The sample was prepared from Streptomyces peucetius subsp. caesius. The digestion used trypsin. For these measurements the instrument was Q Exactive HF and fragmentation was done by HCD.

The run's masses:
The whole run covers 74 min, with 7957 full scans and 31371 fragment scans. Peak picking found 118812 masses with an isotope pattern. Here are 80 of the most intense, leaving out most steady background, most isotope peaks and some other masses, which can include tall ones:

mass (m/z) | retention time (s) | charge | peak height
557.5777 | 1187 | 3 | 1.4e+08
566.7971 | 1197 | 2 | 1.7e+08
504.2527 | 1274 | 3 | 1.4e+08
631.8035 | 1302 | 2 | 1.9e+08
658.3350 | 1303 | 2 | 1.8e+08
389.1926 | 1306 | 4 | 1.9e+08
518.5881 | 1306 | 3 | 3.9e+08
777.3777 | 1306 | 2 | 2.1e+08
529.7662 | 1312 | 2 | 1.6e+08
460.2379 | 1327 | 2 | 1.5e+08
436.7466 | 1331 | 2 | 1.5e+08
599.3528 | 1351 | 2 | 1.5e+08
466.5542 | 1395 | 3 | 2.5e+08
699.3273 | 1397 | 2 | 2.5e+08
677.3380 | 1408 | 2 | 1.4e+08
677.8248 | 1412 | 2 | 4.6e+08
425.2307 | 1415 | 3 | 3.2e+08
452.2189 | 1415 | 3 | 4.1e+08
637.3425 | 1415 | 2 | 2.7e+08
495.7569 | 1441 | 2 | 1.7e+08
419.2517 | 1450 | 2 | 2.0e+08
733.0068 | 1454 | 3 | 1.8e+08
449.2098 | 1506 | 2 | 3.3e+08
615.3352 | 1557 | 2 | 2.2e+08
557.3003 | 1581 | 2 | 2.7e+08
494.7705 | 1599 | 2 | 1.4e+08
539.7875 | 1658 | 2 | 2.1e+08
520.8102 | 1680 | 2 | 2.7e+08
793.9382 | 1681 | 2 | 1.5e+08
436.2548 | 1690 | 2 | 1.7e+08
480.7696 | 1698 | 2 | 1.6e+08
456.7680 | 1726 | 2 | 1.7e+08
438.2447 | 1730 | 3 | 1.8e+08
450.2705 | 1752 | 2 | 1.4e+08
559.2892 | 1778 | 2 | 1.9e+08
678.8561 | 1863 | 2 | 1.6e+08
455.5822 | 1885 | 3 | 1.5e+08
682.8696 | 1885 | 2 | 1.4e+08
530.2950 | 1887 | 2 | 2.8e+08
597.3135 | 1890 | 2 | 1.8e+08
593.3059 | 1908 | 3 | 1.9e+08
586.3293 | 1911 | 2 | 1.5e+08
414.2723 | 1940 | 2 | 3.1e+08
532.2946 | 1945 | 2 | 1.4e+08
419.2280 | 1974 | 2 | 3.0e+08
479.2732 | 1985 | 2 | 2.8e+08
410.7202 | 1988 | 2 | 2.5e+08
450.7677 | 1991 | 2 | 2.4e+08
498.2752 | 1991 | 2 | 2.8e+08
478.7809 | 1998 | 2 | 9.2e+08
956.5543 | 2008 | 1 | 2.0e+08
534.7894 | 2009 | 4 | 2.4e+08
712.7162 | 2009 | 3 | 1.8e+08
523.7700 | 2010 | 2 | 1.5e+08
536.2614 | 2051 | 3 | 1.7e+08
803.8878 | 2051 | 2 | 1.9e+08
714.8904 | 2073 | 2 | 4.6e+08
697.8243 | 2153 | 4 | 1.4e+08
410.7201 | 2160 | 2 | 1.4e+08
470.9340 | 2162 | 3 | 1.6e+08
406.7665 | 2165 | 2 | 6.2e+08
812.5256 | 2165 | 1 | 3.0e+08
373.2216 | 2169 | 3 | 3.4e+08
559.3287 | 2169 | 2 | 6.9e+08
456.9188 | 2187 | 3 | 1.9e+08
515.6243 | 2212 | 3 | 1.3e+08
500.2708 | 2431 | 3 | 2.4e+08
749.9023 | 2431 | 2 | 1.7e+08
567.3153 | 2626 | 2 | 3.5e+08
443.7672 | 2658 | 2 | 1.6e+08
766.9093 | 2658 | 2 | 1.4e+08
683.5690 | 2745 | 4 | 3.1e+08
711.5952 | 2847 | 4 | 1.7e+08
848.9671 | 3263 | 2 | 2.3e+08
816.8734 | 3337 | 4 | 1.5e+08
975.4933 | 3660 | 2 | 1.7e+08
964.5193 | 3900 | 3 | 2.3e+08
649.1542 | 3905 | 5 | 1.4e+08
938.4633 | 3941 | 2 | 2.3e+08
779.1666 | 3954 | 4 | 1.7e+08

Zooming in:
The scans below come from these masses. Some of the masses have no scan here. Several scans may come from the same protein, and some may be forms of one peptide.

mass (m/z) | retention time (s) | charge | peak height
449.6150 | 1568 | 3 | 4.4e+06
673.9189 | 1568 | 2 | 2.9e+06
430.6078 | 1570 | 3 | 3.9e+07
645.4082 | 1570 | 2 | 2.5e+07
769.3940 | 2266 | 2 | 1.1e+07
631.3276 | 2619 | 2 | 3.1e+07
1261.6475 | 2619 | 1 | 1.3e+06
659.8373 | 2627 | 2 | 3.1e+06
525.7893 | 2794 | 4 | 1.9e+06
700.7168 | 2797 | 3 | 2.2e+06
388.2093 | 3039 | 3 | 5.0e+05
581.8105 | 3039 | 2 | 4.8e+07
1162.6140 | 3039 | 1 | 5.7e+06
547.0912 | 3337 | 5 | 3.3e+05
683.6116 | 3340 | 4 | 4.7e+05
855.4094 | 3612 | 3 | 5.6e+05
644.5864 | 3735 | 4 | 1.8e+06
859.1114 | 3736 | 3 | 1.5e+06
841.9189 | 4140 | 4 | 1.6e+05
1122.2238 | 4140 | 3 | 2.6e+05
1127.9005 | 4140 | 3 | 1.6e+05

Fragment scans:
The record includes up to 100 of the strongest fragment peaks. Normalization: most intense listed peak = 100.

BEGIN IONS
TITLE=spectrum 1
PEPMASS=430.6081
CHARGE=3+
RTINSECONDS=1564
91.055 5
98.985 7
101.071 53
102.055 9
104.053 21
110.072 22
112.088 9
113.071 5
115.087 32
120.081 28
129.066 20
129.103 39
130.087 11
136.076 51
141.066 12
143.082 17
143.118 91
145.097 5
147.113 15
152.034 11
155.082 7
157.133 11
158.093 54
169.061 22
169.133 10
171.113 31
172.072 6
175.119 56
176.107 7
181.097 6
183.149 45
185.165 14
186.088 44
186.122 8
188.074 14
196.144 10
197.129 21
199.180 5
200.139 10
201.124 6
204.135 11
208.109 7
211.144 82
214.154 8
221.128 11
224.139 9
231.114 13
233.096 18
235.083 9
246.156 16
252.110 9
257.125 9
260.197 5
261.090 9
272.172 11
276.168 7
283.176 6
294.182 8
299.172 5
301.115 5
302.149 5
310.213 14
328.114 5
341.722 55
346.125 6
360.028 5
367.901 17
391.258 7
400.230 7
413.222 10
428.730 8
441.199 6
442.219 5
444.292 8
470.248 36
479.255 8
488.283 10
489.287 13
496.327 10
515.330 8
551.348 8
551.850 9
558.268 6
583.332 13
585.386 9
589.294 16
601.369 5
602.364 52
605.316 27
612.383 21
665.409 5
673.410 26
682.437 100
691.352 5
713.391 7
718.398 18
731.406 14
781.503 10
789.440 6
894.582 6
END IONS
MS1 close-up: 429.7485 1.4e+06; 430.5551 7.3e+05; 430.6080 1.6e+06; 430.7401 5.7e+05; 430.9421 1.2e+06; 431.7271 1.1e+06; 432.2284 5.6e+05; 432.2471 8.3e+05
Proposed peptides:
- GLQPLVPGKKPR, 0.99
Fragment matches: [(101.071, "Imm-Q"), (112.088, "Imm-R-NH3"), (143.118, "a2"), (158.093, "y1-NH3"), (171.113, "b2"), (175.119, "y1"), (272.172, "y2"), (283.176, "internal PGK"), (299.172, "b3"), (310.213, "internal PLV"), (341.722, "y6²⁺"), (391.258, "y7²⁺"), (496.327, "y9²⁺"), (585.386, "y5"), (665.409, "y6-NH3"), (682.437, "y6"), (781.503, "y7"), (894.582, "y8")]

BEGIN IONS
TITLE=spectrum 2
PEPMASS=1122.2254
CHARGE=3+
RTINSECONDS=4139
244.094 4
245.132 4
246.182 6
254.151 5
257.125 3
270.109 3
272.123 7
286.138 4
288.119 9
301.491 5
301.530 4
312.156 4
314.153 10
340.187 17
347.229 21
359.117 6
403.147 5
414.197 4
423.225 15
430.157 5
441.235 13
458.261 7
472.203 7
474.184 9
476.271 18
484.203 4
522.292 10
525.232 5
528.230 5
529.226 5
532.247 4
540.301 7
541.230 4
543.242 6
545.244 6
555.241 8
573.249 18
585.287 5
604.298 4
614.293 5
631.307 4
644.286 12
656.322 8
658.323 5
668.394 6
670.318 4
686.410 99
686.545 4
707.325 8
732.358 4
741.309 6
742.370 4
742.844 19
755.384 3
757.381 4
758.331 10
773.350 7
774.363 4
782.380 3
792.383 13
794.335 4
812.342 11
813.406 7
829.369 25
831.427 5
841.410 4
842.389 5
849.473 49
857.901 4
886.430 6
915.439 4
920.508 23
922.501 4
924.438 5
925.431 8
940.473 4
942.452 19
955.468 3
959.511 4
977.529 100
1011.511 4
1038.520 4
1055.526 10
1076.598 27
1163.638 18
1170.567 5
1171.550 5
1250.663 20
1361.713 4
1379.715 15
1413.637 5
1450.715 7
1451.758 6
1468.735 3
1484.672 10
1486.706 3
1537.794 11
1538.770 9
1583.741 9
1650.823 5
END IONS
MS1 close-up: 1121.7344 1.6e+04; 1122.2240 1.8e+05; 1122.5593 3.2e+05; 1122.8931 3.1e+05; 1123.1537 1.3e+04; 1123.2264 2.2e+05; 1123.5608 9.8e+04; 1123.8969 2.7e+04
Proposed peptides:
- AEASDVANAILDGADAVMLSAESSVGAYPIETVK, 0.99
Fragment matches: [(244.094, "internal DGA"), (245.132, "internal ML"), (246.182, "y2"), (257.125, "internal ANA"), (270.109, "internal EAS-H2O"), (272.123, "b3"), (286.138, "internal DVA"), (288.119, "internal EAS"), (340.187, "internal PIE"), (347.229, "y3"), (359.117, "internal DGAD"), (403.147, "internal EASD"), (441.235, "internal PIET"), (458.261, "y4-H2O"), (474.184, "b5"), (476.271, "y4"), (540.301, "internal PIETV"), (555.241, "b6-H2O"), (573.249, "b6"), (644.286, "b7"), (668.394, "y6-H2O"), (686.410, "y6"), (741.309, "b8-NH3"), (758.331, "b8"), (812.342, "b9-NH3"), (829.369, "b9"), (849.473, "y7"), (920.508, "y8"), (924.438, "b10-H2O"), (925.431, "b10-NH3"), (942.452, "b10"), (959.511, "y9-H2O"), (977.529, "y9"), (1038.520, "b11-NH3"), (1055.526, "b11"), (1076.598, "y10"), (1163.638, "y11"), (1170.567, "b12"), (1250.663, "y12"), (1361.713, "y13-H2O"), (1379.715, "y13"), (1413.637, "b15"), (1484.672, "b16"), (1537.794, "y15"), (1538.770, "y31-NH3²⁺"), (1583.741, "b17")]

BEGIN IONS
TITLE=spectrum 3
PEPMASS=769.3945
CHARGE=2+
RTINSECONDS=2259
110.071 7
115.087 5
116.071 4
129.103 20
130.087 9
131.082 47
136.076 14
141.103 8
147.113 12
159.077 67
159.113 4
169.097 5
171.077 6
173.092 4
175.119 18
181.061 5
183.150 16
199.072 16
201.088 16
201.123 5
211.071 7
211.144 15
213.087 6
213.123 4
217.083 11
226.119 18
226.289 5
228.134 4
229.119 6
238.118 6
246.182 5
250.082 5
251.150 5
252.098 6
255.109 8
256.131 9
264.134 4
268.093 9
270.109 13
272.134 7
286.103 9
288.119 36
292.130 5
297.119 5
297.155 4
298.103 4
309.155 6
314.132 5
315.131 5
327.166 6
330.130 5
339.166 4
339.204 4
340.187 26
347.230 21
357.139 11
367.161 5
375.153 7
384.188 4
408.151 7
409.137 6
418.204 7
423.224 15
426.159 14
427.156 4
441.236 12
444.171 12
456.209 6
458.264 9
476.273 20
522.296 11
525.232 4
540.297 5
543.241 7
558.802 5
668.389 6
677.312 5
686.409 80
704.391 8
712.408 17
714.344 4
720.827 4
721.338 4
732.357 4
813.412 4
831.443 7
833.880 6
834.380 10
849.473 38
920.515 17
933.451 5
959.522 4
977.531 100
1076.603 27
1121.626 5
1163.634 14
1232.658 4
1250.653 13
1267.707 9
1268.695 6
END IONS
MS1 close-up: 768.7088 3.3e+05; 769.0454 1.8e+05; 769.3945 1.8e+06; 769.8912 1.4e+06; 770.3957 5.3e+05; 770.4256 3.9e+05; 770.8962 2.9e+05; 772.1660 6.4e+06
Compared with scan 2, the neutral mass is about 1826.88 Da lighter. Shared peaks include scan 2's y3, y4, y6, y7, y8, y9, y10 and y11.
Proposed peptides:
- SAESSVGAYPIETVK, 0.99
Fragment matches: [(129.103, "y1-H2O"), (130.087, "y1-NH3"), (131.082, "a2"), (136.076, "Imm-Y"), (147.113, "y1"), (159.077, "b2"), (173.092, "internal AE-CO"), (183.150, "internal PI-CO"), (199.072, "internal ES-H2O"), (201.088, "internal AE"), (201.123, "internal TV"), (211.144, "internal PI"), (217.083, "internal ES"), (228.134, "internal VGA"), (246.182, "y2"), (270.109, "b3-H2O"), (288.119, "b3"), (292.130, "internal GAY"), (340.187, "internal PIE"), (347.230, "y3"), (357.139, "b4-H2O"), (375.153, "b4"), (441.236, "internal PIET"), (444.171, "b5-H2O"), (458.264, "y4-H2O"), (476.273, "y4"), (543.241, "b6-H2O"), (686.409, "y6"), (849.473, "y7"), (920.515, "y8"), (959.522, "y9-H2O"), (977.531, "y9"), (1076.603, "y10"), (1163.634, "y11"), (1232.658, "y12-H2O")]

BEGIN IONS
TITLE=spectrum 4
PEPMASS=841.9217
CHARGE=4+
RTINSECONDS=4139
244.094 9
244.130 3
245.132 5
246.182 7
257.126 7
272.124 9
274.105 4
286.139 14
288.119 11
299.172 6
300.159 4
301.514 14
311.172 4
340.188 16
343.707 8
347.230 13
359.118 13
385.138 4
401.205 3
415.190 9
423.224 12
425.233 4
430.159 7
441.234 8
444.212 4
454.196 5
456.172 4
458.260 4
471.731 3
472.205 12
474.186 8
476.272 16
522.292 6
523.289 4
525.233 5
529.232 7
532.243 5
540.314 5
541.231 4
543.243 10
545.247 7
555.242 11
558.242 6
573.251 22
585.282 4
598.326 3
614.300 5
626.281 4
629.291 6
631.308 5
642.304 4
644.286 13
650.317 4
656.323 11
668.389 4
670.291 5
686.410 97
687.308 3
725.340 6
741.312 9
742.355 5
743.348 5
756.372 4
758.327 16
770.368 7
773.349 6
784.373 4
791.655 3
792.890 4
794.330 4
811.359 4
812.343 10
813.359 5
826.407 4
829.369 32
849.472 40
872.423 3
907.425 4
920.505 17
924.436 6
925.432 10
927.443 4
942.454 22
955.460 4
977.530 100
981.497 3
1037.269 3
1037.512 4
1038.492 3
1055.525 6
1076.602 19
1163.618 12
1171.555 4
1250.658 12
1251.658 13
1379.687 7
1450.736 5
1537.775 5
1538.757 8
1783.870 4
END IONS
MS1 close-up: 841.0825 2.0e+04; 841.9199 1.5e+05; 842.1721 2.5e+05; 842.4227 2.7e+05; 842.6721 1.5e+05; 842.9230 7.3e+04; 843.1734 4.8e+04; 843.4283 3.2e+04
Same neutral mass as scan 2, in a different charge state and at about the same time. The peaks in common include that scan's y7, y8, y9, y10, y11, y12, y13 and y15.
Proposed peptides:
- AEASDVANAILDGADAVMLSAESSVGAYPIETVK, 0.99
Fragment matches: [(244.094, "internal DGA"), (244.130, "a3"), (245.132, "internal ML"), (246.182, "y2"), (257.126, "internal ANA"), (272.124, "b3"), (274.105, "internal ASD"), (286.139, "internal DVA"), (288.119, "internal EAS"), (299.172, "internal NAI"), (340.188, "internal PIE"), (343.707, "y6²⁺"), (347.230, "y3"), (359.118, "internal DGAD"), (401.205, "internal LSAE"), (425.233, "y7²⁺"), (441.234, "internal PIET"), (456.172, "b5-H2O"), (458.260, "y4-H2O"), (474.186, "b5"), (476.272, "y4"), (555.242, "b6-H2O"), (573.251, "b6"), (626.281, "b7-H2O"), (644.286, "b7"), (668.389, "y6-H2O"), (686.410, "y6"), (741.312, "b8-NH3"), (758.327, "b8"), (811.359, "b9-H2O"), (812.343, "b9-NH3"), (829.369, "b9"), (849.472, "y7"), (920.505, "y8"), (924.436, "b10-H2O"), (925.432, "b10-NH3"), (942.454, "b10"), (977.530, "y9"), (1037.512, "b11-H2O"), (1038.492, "b11-NH3"), (1055.525, "b11"), (1076.602, "y10"), (1163.618, "y11"), (1250.658, "y12"), (1251.658, "y12+i"), (1379.687, "y13"), (1450.736, "y14"), (1537.775, "y15"), (1538.757, "y31-NH3²⁺")]

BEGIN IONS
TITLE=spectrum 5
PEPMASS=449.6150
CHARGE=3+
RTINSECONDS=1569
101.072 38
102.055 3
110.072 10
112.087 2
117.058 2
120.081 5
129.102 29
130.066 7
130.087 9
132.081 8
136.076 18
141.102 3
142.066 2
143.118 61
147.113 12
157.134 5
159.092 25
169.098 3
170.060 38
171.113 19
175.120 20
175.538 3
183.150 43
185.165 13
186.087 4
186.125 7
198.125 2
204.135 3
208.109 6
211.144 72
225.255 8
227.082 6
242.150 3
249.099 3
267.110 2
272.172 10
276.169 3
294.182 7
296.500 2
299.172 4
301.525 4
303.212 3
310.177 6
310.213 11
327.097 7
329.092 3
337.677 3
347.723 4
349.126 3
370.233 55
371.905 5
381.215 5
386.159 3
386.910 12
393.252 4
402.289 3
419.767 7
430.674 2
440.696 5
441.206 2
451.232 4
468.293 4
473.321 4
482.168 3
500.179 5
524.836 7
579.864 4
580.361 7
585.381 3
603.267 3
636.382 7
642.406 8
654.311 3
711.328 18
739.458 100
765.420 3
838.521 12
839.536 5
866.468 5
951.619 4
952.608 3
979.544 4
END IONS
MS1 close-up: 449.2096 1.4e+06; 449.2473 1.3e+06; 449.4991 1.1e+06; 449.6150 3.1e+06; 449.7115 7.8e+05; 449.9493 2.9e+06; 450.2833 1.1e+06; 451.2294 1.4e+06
Proposed peptides:
- GLQPLVPGK(+57.02)KPR, 0.35
- GLQPLVPGKK(+57.02)PR, 0.35
Fragment matches under the best match: [(101.072, "Imm-Q"), (112.087, "Imm-R-NH3"), (143.118, "a2"), (171.113, "b2"), (175.120, "y1"), (272.172, "y2"), (299.172, "b3"), (310.213, "internal PLV"), (370.233, "y6²⁺"), (419.767, "y7²⁺"), (468.293, "internal PGK(+57.02)K"), (524.836, "y9²⁺"), (585.381, "y4"), (642.406, "y5"), (739.458, "y6"), (838.521, "y7"), (951.619, "y8")]

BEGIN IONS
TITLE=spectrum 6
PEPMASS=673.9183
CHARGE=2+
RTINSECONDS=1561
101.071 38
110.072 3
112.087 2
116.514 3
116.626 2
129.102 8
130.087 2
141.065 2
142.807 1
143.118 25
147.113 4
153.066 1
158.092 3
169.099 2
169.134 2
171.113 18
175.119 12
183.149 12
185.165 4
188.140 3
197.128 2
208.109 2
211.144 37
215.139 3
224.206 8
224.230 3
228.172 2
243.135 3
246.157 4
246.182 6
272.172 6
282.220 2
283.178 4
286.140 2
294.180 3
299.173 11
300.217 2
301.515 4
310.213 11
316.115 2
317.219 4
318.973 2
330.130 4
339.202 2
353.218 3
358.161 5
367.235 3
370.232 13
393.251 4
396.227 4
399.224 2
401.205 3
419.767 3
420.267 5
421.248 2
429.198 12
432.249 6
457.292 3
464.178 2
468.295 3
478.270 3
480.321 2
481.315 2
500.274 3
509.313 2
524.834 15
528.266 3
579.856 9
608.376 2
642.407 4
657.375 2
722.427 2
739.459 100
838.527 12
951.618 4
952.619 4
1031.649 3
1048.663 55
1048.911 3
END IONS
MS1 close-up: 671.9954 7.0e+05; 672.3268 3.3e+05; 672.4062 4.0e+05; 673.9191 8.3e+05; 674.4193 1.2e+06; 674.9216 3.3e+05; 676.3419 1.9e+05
Compared with scan 1, this peptide measures about 57.02 Da heavier. Recurring here: that scan's b2, b3, y1 and y2. Moved by the same mass, divided by the ion's charge: that scan's y5 to 642.407, y6 to 739.459, y6²⁺ to 370.232, y7 to 838.527, y7²⁺ to 419.767.
Proposed peptides:
- GLQPLVPGKK(+57.02)PR, 0.70
- GLQPLVPGK(+57.02)KPR, 0.05
Fragment matches under the best match: [(101.071, "Imm-Q"), (112.087, "Imm-R-NH3"), (143.118, "a2"), (158.092, "y1-NH3"), (169.134, "internal VP-CO"), (171.113, "b2"), (175.119, "y1"), (183.149, "internal PL-CO"), (197.128, "internal VP"), (211.144, "internal PL"), (272.172, "y2"), (283.178, "internal K(+57.02)P"), (299.173, "b3"), (310.213, "internal PLV"), (339.202, "internal LQP"), (367.235, "internal LVPG"), (370.232, "y6²⁺"), (396.227, "b4"), (419.767, "y7²⁺"), (457.292, "y3"), (468.295, "internal PGKK(+57.02)"), (481.315, "a5"), (509.313, "b5"), (524.834, "y9²⁺"), (608.376, "b6"), (642.407, "y5"), (722.427, "y6-NH3"), (739.459, "y6"), (838.527, "y7"), (951.618, "y8"), (952.619, "y8+i"), (1048.663, "y9")]

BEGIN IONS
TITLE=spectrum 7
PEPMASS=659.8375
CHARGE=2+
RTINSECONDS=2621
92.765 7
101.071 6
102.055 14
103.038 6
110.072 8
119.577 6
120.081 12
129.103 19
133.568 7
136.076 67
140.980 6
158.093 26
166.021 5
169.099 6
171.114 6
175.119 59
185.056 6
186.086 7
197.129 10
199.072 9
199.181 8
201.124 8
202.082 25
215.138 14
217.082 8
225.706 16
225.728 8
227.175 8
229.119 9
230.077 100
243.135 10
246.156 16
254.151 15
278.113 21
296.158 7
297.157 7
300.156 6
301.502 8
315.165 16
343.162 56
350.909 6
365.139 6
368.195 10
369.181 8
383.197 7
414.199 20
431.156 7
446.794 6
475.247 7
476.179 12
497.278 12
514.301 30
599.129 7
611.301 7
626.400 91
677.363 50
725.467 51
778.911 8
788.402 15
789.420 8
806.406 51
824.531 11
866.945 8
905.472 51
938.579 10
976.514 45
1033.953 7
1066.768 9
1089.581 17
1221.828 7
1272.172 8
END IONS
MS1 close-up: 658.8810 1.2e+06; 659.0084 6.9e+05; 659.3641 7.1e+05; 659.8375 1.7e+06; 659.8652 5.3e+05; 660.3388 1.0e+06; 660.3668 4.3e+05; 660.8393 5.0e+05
Proposed peptides:
- (+57.02)-GDLAVEYPLER, 0.70
Fragment matches: [(102.055, "Imm-E"), (136.076, "Imm-Y"), (158.093, "y1-NH3"), (171.114, "internal AV"), (175.119, "y1"), (201.124, "internal DL-CO"), (202.082, "a2"), (215.138, "internal LE-CO"), (229.119, "internal DL"), (230.077, "b2"), (243.135, "internal LE"), (300.156, "internal DLA"), (315.165, "a3"), (343.162, "b3"), (414.199, "b4"), (497.278, "y4-NH3"), (514.301, "y4"), (677.363, "y5"), (788.402, "y6-H2O"), (806.406, "y6"), (905.472, "y7"), (976.514, "y8")]

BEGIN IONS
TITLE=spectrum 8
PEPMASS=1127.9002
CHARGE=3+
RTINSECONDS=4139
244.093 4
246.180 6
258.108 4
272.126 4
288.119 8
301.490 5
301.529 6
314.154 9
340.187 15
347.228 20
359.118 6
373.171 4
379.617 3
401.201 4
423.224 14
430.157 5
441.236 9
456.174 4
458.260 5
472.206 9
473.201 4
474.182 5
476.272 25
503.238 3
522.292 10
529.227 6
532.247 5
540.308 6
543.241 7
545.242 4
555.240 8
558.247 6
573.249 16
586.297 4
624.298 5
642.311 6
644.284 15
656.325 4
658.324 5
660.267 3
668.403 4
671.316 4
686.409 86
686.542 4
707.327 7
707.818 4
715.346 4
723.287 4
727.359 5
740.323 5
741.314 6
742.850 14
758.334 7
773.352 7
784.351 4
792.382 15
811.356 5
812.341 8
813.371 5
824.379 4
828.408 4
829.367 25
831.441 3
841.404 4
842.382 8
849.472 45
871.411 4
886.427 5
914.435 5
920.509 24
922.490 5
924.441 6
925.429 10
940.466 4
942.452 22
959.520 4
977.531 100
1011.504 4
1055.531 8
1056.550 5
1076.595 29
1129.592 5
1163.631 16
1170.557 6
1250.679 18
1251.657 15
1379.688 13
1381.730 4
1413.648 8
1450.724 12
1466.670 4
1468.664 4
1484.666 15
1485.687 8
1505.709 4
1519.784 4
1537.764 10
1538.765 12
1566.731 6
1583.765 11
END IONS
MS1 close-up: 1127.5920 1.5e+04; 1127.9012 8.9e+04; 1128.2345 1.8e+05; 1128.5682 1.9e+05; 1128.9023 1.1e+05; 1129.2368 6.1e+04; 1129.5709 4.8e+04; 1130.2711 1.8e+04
Proposed peptides:
- AEASDVANAILDGADAVM(+15.99)LSAESSVGAYPIETVK with an M+1 precursor, 0.90
Fragment matches: [(244.093, "internal DGA"), (246.180, "y2"), (258.108, "internal ADA"), (272.126, "b3"), (288.119, "internal EAS"), (340.187, "internal PIE"), (347.228, "y3"), (359.118, "internal DGAD"), (373.171, "internal ASDV"), (401.201, "internal LSAE"), (441.236, "internal PIET"), (456.174, "b5-H2O"), (458.260, "y4-H2O"), (474.182, "b5"), (476.272, "y4"), (555.240, "b6-H2O"), (573.249, "b6"), (644.284, "b7"), (668.403, "y6-H2O"), (686.409, "y6"), (740.323, "b8-H2O"), (741.314, "b8-NH3"), (758.334, "b8"), (811.356, "b9-H2O"), (812.341, "b9-NH3"), (829.367, "b9"), (849.472, "y7"), (920.509, "y8"), (924.441, "b10-H2O"), (925.429, "b10-NH3"), (940.466, "y18-NH3²⁺"), (942.452, "b10"), (959.520, "y9-H2O"), (977.531, "y9"), (1055.531, "b11"), (1076.595, "y10"), (1163.631, "y11"), (1170.557, "b12"), (1250.679, "y12"), (1379.688, "y13"), (1413.648, "b15"), (1450.724, "y14"), (1466.670, "b16-H2O"), (1484.666, "b16"), (1519.784, "y15-H2O"), (1537.764, "y15"), (1538.765, "y15+i"), (1566.731, "b17-NH3"), (1583.765, "b17")]

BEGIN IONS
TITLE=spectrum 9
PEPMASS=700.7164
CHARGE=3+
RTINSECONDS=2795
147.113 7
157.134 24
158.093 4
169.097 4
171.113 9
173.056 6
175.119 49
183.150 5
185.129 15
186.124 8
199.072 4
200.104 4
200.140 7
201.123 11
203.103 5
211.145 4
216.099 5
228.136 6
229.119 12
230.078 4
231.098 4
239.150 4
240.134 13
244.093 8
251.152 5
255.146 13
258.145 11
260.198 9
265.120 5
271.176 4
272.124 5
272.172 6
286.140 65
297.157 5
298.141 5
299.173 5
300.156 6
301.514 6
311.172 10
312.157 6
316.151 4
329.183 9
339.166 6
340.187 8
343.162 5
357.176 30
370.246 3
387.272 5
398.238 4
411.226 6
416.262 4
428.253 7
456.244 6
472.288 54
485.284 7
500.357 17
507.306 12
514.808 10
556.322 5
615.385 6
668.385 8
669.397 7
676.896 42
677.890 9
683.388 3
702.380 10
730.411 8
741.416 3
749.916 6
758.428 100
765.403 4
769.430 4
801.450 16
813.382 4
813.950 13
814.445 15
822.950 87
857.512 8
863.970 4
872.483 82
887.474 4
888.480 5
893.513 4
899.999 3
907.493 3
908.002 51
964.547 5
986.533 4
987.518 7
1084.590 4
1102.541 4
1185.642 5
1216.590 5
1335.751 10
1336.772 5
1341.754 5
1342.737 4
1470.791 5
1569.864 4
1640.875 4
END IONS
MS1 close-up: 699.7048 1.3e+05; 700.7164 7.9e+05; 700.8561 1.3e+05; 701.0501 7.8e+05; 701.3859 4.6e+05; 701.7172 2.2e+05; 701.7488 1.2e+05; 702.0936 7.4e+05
Proposed peptides:
- GDLAVEYPLERVPMVQKR, 0.99
Fragment matches: [(157.134, "internal LA-CO"), (158.093, "y1-NH3"), (171.113, "internal AV"), (173.056, "b2"), (175.119, "y1"), (183.150, "internal PL-CO"), (185.129, "internal LA"), (200.140, "internal VQ-CO"), (201.123, "internal DL-CO"), (211.145, "internal PL"), (228.136, "internal VQ"), (229.119, "internal DL"), (258.145, "a3"), (286.140, "b3"), (300.156, "internal DLA"), (329.183, "a4"), (339.166, "b4-H2O"), (340.187, "internal PLE"), (357.176, "b4"), (428.253, "a5"), (456.244, "b5"), (507.306, "y8²⁺"), (668.385, "y11-NH3²⁺"), (676.896, "y11²⁺"), (749.916, "y12-NH3²⁺"), (758.428, "y6"), (813.950, "y13-H2O²⁺"), (814.445, "y13-H2O²⁺+i"), (822.950, "y13²⁺"), (863.970, "y14-NH3²⁺"), (872.483, "y14²⁺"), (908.002, "y15²⁺"), (964.547, "y16²⁺"), (1335.751, "y11-NH3")]

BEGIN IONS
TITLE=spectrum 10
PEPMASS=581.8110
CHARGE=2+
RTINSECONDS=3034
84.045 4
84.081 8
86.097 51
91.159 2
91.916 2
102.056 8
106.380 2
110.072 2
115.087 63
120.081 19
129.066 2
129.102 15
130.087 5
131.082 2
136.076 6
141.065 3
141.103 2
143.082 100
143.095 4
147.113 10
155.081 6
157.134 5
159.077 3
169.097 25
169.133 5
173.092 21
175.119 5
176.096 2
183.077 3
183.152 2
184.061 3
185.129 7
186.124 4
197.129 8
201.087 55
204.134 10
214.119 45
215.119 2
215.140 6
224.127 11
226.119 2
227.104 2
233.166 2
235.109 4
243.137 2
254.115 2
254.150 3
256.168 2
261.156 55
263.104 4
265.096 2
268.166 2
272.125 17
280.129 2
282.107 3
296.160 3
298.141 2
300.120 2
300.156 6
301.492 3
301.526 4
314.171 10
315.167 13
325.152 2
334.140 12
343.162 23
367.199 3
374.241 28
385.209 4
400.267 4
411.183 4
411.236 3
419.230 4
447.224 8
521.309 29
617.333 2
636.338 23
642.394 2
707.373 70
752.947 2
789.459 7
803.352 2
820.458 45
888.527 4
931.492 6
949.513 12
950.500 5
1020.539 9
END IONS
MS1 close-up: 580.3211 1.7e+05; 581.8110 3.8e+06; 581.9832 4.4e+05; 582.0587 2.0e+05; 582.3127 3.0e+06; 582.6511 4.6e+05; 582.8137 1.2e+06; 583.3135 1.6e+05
Proposed peptides:
- AAAEIADFLGGK, 0.99
Fragment matches: [(84.045, "Imm-E-H2O"), (84.081, "Imm-K-NH3"), (86.097, "Imm-L/I"), (102.056, "Imm-E"), (115.087, "a2"), (120.081, "Imm-F"), (129.102, "y1-H2O"), (130.087, "y1-NH3"), (143.082, "b2"), (147.113, "y1"), (157.134, "internal IA-CO"), (173.092, "internal AE-CO"), (183.077, "internal AE-H2O"), (185.129, "internal IA"), (186.124, "a3"), (201.087, "internal AE"), (204.134, "y2"), (214.119, "b3"), (215.140, "internal EI-CO"), (235.109, "internal DF-CO"), (243.137, "internal EI"), (254.115, "internal AAE-H2O"), (261.156, "y3"), (263.104, "internal DF"), (272.125, "internal AAE"), (296.160, "internal AEI-H2O"), (300.156, "internal IAD"), (314.171, "internal AEI"), (315.167, "a4"), (325.152, "b4-H2O"), (334.140, "internal ADF"), (343.162, "b4"), (374.241, "y4"), (385.209, "internal AAEI"), (447.224, "internal IADF"), (521.309, "y5"), (636.338, "y6"), (707.373, "y7"), (820.458, "y8"), (931.492, "y9-H2O"), (1020.539, "y10")]
Probable second peptide in the scan: ASIASDDPVVFLEPKR, charge 3, m/z 581.98; its peaks: b2 159.077, y1 175.119, y3 400.267, y5 642.394, y6 789.459, y7 888.527

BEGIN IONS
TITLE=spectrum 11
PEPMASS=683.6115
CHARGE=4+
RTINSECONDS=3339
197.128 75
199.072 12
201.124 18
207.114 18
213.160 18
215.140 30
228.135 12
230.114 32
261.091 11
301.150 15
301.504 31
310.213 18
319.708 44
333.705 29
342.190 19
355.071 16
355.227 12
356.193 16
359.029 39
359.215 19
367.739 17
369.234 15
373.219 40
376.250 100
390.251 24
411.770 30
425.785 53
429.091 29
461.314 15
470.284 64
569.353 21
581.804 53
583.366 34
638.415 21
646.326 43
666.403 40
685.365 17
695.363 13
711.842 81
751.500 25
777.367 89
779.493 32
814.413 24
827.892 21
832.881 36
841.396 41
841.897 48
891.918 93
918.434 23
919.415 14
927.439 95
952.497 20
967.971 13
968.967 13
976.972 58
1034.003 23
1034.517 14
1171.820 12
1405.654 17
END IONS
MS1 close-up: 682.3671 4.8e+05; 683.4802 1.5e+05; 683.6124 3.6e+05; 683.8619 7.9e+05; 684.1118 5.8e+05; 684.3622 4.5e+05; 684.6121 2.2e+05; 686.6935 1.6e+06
Proposed peptides:
- RNAKPVIVATQMMESMITNSRPTR, 0.99
Fragment matches: [(197.128, "internal PV"), (213.160, "internal VI"), (215.140, "internal IT"), (230.114, "internal TQ"), (261.091, "internal ME"), (301.150, "internal ATQ"), (310.213, "internal PVI"), (333.705, "b6²⁺"), (342.190, "b3"), (356.193, "y3-NH3"), (373.219, "y3"), (390.251, "b7²⁺"), (470.284, "b4"), (581.804, "y10²⁺"), (638.415, "a6"), (646.326, "y11²⁺"), (666.403, "b6"), (711.842, "y12²⁺"), (751.500, "a7"), (777.367, "y13²⁺"), (779.493, "b7"), (814.413, "y7-NH3"), (832.881, "y14-NH3²⁺"), (841.396, "y14²⁺"), (841.897, "y14²⁺+i"), (891.918, "y15²⁺"), (918.434, "y16-H2O²⁺"), (927.439, "y16²⁺"), (967.971, "y17-H2O²⁺"), (976.972, "y17²⁺"), (1405.654, "y12-NH3")]

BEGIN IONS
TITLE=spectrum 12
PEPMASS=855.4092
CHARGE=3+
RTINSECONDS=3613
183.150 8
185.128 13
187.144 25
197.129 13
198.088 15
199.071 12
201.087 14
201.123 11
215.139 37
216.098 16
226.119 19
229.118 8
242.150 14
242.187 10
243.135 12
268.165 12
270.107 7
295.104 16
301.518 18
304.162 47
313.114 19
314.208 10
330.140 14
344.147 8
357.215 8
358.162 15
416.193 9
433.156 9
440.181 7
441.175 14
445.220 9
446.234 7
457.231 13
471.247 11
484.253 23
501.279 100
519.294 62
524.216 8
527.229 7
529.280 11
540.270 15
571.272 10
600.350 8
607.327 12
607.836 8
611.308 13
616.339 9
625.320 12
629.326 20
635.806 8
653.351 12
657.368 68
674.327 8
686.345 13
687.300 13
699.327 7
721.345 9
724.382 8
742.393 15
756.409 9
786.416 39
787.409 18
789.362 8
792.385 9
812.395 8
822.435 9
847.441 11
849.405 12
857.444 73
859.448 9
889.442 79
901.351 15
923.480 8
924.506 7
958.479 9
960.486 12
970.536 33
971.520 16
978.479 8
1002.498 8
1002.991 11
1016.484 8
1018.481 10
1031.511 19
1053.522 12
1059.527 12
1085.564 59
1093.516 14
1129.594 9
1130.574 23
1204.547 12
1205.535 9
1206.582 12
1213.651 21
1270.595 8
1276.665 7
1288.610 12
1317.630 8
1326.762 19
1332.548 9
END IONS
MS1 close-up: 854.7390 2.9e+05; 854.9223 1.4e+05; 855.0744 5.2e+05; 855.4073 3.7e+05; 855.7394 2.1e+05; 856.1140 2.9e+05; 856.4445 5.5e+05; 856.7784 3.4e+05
Proposed peptides:
- QSNQTNMDWMLKDLAEGVPQTR with an M+2 precursor, 0.75
- QSNQTN(+0.98)MDWMLKDLAEGVPQTR with an M+1 precursor, 0.25
Fragment matches under the best match: [(198.088, "b2-H2O"), (199.071, "b2-NH3"), (216.098, "b2"), (313.114, "b3-NH3"), (330.140, "b3"), (357.215, "internal LKD"), (433.156, "internal MDW"), (440.181, "b4-H2O"), (441.175, "b4-NH3"), (484.253, "y4-NH3"), (501.279, "y4"), (600.350, "y5"), (607.327, "y11²⁺"), (657.368, "y6"), (786.416, "y7"), (822.435, "y14²⁺"), (857.444, "y8"), (901.351, "b8-H2O"), (970.536, "y9"), (1002.498, "y17²⁺"), (1002.991, "y17²⁺+i"), (1085.564, "y10"), (1213.651, "y11"), (1326.762, "y12"), (1332.548, "b11-NH3")]

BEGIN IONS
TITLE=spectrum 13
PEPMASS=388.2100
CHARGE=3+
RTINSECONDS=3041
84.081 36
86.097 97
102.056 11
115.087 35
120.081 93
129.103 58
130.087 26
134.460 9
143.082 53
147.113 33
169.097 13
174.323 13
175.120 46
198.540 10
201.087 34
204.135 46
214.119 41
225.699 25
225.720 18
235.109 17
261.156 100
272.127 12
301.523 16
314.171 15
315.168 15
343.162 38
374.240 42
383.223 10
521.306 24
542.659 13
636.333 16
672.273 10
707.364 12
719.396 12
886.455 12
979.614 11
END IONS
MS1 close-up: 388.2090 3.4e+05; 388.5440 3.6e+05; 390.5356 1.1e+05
Same neutral mass as scan 10, in a different charge state and at about the same time. Shared peaks include scan 10's b4, y1, y2, y3, y4, y5, y6 and y7.
Proposed peptides:
- AAAEIADFLGGK, 0.99
Fragment matches: [(84.081, "Imm-K-NH3"), (86.097, "Imm-L/I"), (102.056, "Imm-E"), (115.087, "a2"), (120.081, "Imm-F"), (129.103, "y1-H2O"), (130.087, "y1-NH3"), (143.082, "b2"), (147.113, "y1"), (201.087, "internal AE"), (204.135, "y2"), (214.119, "b3"), (261.156, "y3"), (272.127, "internal AAE"), (314.171, "internal AEI"), (315.168, "a4"), (343.162, "b4"), (374.240, "y4"), (521.306, "y5"), (636.333, "y6"), (707.364, "y7")]

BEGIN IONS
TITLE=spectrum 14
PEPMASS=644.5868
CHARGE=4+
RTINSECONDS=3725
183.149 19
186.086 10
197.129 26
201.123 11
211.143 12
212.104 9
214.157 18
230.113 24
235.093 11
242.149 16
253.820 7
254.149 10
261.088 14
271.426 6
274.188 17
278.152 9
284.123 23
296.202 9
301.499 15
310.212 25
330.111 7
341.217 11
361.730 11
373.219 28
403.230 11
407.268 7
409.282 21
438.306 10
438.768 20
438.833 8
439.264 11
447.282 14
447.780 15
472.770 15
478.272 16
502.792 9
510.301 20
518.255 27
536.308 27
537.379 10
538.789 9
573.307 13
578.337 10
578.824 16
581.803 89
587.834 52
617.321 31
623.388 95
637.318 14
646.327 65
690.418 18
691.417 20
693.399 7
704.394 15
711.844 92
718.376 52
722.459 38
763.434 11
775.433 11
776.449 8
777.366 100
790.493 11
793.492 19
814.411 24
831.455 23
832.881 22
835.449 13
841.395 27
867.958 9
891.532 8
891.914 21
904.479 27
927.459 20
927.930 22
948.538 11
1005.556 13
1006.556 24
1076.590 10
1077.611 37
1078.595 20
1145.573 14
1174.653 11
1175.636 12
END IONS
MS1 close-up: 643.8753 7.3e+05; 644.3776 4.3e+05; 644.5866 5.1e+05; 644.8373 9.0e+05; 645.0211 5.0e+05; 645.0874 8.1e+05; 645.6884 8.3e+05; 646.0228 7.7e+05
Compared with scan 11, this peptide measures about 156.10 Da lighter. The peaks in common include that scan's y3, y10²⁺, y11²⁺, y12²⁺, y13²⁺, y14²⁺ and y15²⁺. Moved by the same mass: scan 11's b3 to 186.086 (b2 here), b6 to 510.301 (b5 here), b7 to 623.388 (b6 here).
Proposed peptides:
- NAKPVIVATQMMESMITNSRPTR, 0.99
Fragment matches: [(186.086, "b2"), (197.129, "internal PV"), (212.104, "internal TQ-H2O"), (230.113, "internal TQ"), (261.088, "internal ME"), (310.212, "internal PVI"), (361.730, "b7²⁺"), (373.219, "y3"), (409.282, "internal PVIV"), (438.306, "internal KPVI"), (438.768, "b9-H2O²⁺"), (439.264, "b9-NH3²⁺"), (447.780, "b9²⁺"), (472.770, "y8²⁺"), (502.792, "b10-H2O²⁺"), (510.301, "b5"), (581.803, "y10²⁺"), (623.388, "b6"), (637.318, "y11-H2O²⁺"), (646.327, "y11²⁺"), (711.844, "y12²⁺"), (722.459, "b7"), (777.366, "y13²⁺"), (793.492, "b8"), (814.411, "y7-NH3"), (831.455, "y7"), (832.881, "y14-NH3²⁺"), (841.395, "y14²⁺"), (891.914, "y15²⁺"), (1005.556, "b10-NH3"), (1145.573, "y10-NH3")]

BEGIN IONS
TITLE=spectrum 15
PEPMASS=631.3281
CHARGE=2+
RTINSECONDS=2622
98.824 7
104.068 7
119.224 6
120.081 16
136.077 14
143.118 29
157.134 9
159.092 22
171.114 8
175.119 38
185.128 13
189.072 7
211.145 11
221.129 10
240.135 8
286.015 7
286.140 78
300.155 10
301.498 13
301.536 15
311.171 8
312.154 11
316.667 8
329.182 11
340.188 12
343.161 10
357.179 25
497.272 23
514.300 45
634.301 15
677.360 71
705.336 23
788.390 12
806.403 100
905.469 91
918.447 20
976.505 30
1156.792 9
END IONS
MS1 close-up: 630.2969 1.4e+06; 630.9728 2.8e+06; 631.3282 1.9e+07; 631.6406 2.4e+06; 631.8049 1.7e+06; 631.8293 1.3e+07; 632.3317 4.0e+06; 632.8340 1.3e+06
Compared with scan 9, the neutral mass is about 838.49 Da lighter. The peaks in common include scan 9's b3, b4 and y1.
Proposed peptides:
- GDLAVEYPLER, 0.99
Fragment matches: [(136.077, "Imm-Y"), (143.118, "internal AV-CO"), (157.134, "internal LA-CO"), (171.114, "internal AV"), (175.119, "y1"), (185.128, "internal LA"), (211.145, "internal PL"), (286.140, "b3"), (300.155, "internal DLA"), (329.182, "a4"), (340.188, "internal PLE"), (357.179, "b4"), (497.272, "y4-NH3"), (514.300, "y4"), (677.360, "y5"), (788.390, "y6-H2O"), (806.403, "y6"), (905.469, "y7"), (976.505, "y8")]

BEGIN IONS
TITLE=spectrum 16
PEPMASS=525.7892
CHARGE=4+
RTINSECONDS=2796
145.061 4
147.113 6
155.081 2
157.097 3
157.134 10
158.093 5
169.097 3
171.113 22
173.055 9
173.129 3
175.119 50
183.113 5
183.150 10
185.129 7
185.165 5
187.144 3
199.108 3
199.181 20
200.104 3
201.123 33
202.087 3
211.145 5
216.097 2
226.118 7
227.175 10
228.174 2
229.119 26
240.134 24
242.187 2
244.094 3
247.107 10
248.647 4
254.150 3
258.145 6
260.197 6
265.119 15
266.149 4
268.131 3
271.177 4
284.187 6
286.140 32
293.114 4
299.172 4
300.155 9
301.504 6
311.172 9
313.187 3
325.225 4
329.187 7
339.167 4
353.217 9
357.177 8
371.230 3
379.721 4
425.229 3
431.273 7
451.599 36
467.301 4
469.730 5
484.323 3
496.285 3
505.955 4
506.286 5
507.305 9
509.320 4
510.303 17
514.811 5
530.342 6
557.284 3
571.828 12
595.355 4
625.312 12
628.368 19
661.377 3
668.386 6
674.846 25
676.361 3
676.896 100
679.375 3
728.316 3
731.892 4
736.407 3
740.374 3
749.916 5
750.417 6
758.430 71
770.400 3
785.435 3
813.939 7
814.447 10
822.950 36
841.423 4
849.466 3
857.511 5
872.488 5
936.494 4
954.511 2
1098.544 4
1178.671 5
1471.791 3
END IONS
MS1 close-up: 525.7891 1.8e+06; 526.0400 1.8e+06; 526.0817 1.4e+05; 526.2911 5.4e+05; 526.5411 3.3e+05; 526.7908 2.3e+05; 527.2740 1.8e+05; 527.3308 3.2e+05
The same neutral mass as scan 9, at another charge and at about the same time. Shared peaks include scan 9's b3, b4, y1, y6, y8²⁺, y11²⁺, y13²⁺ and y14²⁺.
Proposed peptides:
- GDLAVEYPLERVPMVQKR, 0.99
Fragment matches: [(145.061, "a2"), (157.134, "internal LA-CO"), (158.093, "y1-NH3"), (171.113, "internal AV"), (173.055, "b2"), (175.119, "y1"), (183.150, "internal PL-CO"), (185.129, "internal LA"), (201.123, "internal DL-CO"), (211.145, "internal PL"), (229.119, "internal DL"), (258.145, "a3"), (265.119, "internal EY-CO"), (268.131, "b3-H2O"), (286.140, "b3"), (293.114, "internal EY"), (300.155, "internal DLA"), (339.167, "b4-H2O"), (357.177, "b4"), (379.721, "y6²⁺"), (431.273, "y3"), (451.599, "y11³⁺"), (496.285, "internal PLER"), (505.955, "y12³⁺"), (506.286, "y12³⁺+i"), (507.305, "y8²⁺"), (530.342, "y4"), (571.828, "y9²⁺"), (595.355, "internal PLERV"), (628.368, "y10²⁺"), (661.377, "y5"), (668.386, "y11-NH3²⁺"), (676.896, "y11²⁺"), (749.916, "y12-NH3²⁺"), (750.417, "y12-NH3²⁺+i"), (758.430, "y6"), (813.939, "y13-H2O²⁺"), (814.447, "y13-H2O²⁺+i"), (822.950, "y13²⁺"), (857.511, "y7"), (872.488, "y14²⁺"), (954.511, "b17-H2O²⁺")]

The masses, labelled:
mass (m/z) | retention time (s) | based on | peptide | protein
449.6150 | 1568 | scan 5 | GLQPLVPGK(+57.02)KPR (only a guess) | pyk, if the peptide is right
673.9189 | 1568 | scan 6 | GLQPLVPGKK(+57.02)PR (uncertain) | pyk, if the peptide is right
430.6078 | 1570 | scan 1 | GLQPLVPGKKPR | pyk
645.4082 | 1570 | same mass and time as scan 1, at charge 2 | GLQPLVPGKKPR | pyk
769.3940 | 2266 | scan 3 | SAESSVGAYPIETVK | pyk
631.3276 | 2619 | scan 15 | GDLAVEYPLER | pyk
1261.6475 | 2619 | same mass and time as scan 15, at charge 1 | GDLAVEYPLER | pyk
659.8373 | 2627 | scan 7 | (+57.02)-GDLAVEYPLER (uncertain) | pyk, if the peptide is right
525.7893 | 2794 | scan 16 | GDLAVEYPLERVPMVQKR | pyk
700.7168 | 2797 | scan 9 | GDLAVEYPLERVPMVQKR | pyk
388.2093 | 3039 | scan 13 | AAAEIADFLGGK | pyk
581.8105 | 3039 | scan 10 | AAAEIADFLGGK | pyk
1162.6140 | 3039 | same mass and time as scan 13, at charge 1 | AAAEIADFLGGK | pyk
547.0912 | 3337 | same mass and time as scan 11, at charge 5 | RNAKPVIVATQMMESMITNSRPTR | pyk
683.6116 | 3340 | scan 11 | RNAKPVIVATQMMESMITNSRPTR | pyk
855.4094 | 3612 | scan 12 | QSNQTNMDWMLKDLAEGVPQTR with an M+2 precursor (uncertain) | Roadblock/LC7 domain-containing protein (A0ABY6I7D1)
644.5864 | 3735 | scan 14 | NAKPVIVATQMMESMITNSRPTR | pyk
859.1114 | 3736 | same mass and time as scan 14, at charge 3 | NAKPVIVATQMMESMITNSRPTR | pyk
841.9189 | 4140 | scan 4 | AEASDVANAILDGADAVMLSAESSVGAYPIETVK | pyk
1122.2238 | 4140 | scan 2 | AEASDVANAILDGADAVMLSAESSVGAYPIETVK | pyk
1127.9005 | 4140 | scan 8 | AEASDVANAILDGADAVM(+15.99)LSAESSVGAYPIETVK with an M+1 precursor | pyk

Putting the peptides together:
- Scans 1, 2, 3, 4, 8, 9, 10, 11, 13, 14, 15 and 16: 8 peptides of Pyruvate kinase (pyk, A0ABY6IF33). These scans cover residues 242-259, 266-323, 340-351 and 360-371 of its 476 residues. Scans 5, 6 and 7 may belong here too.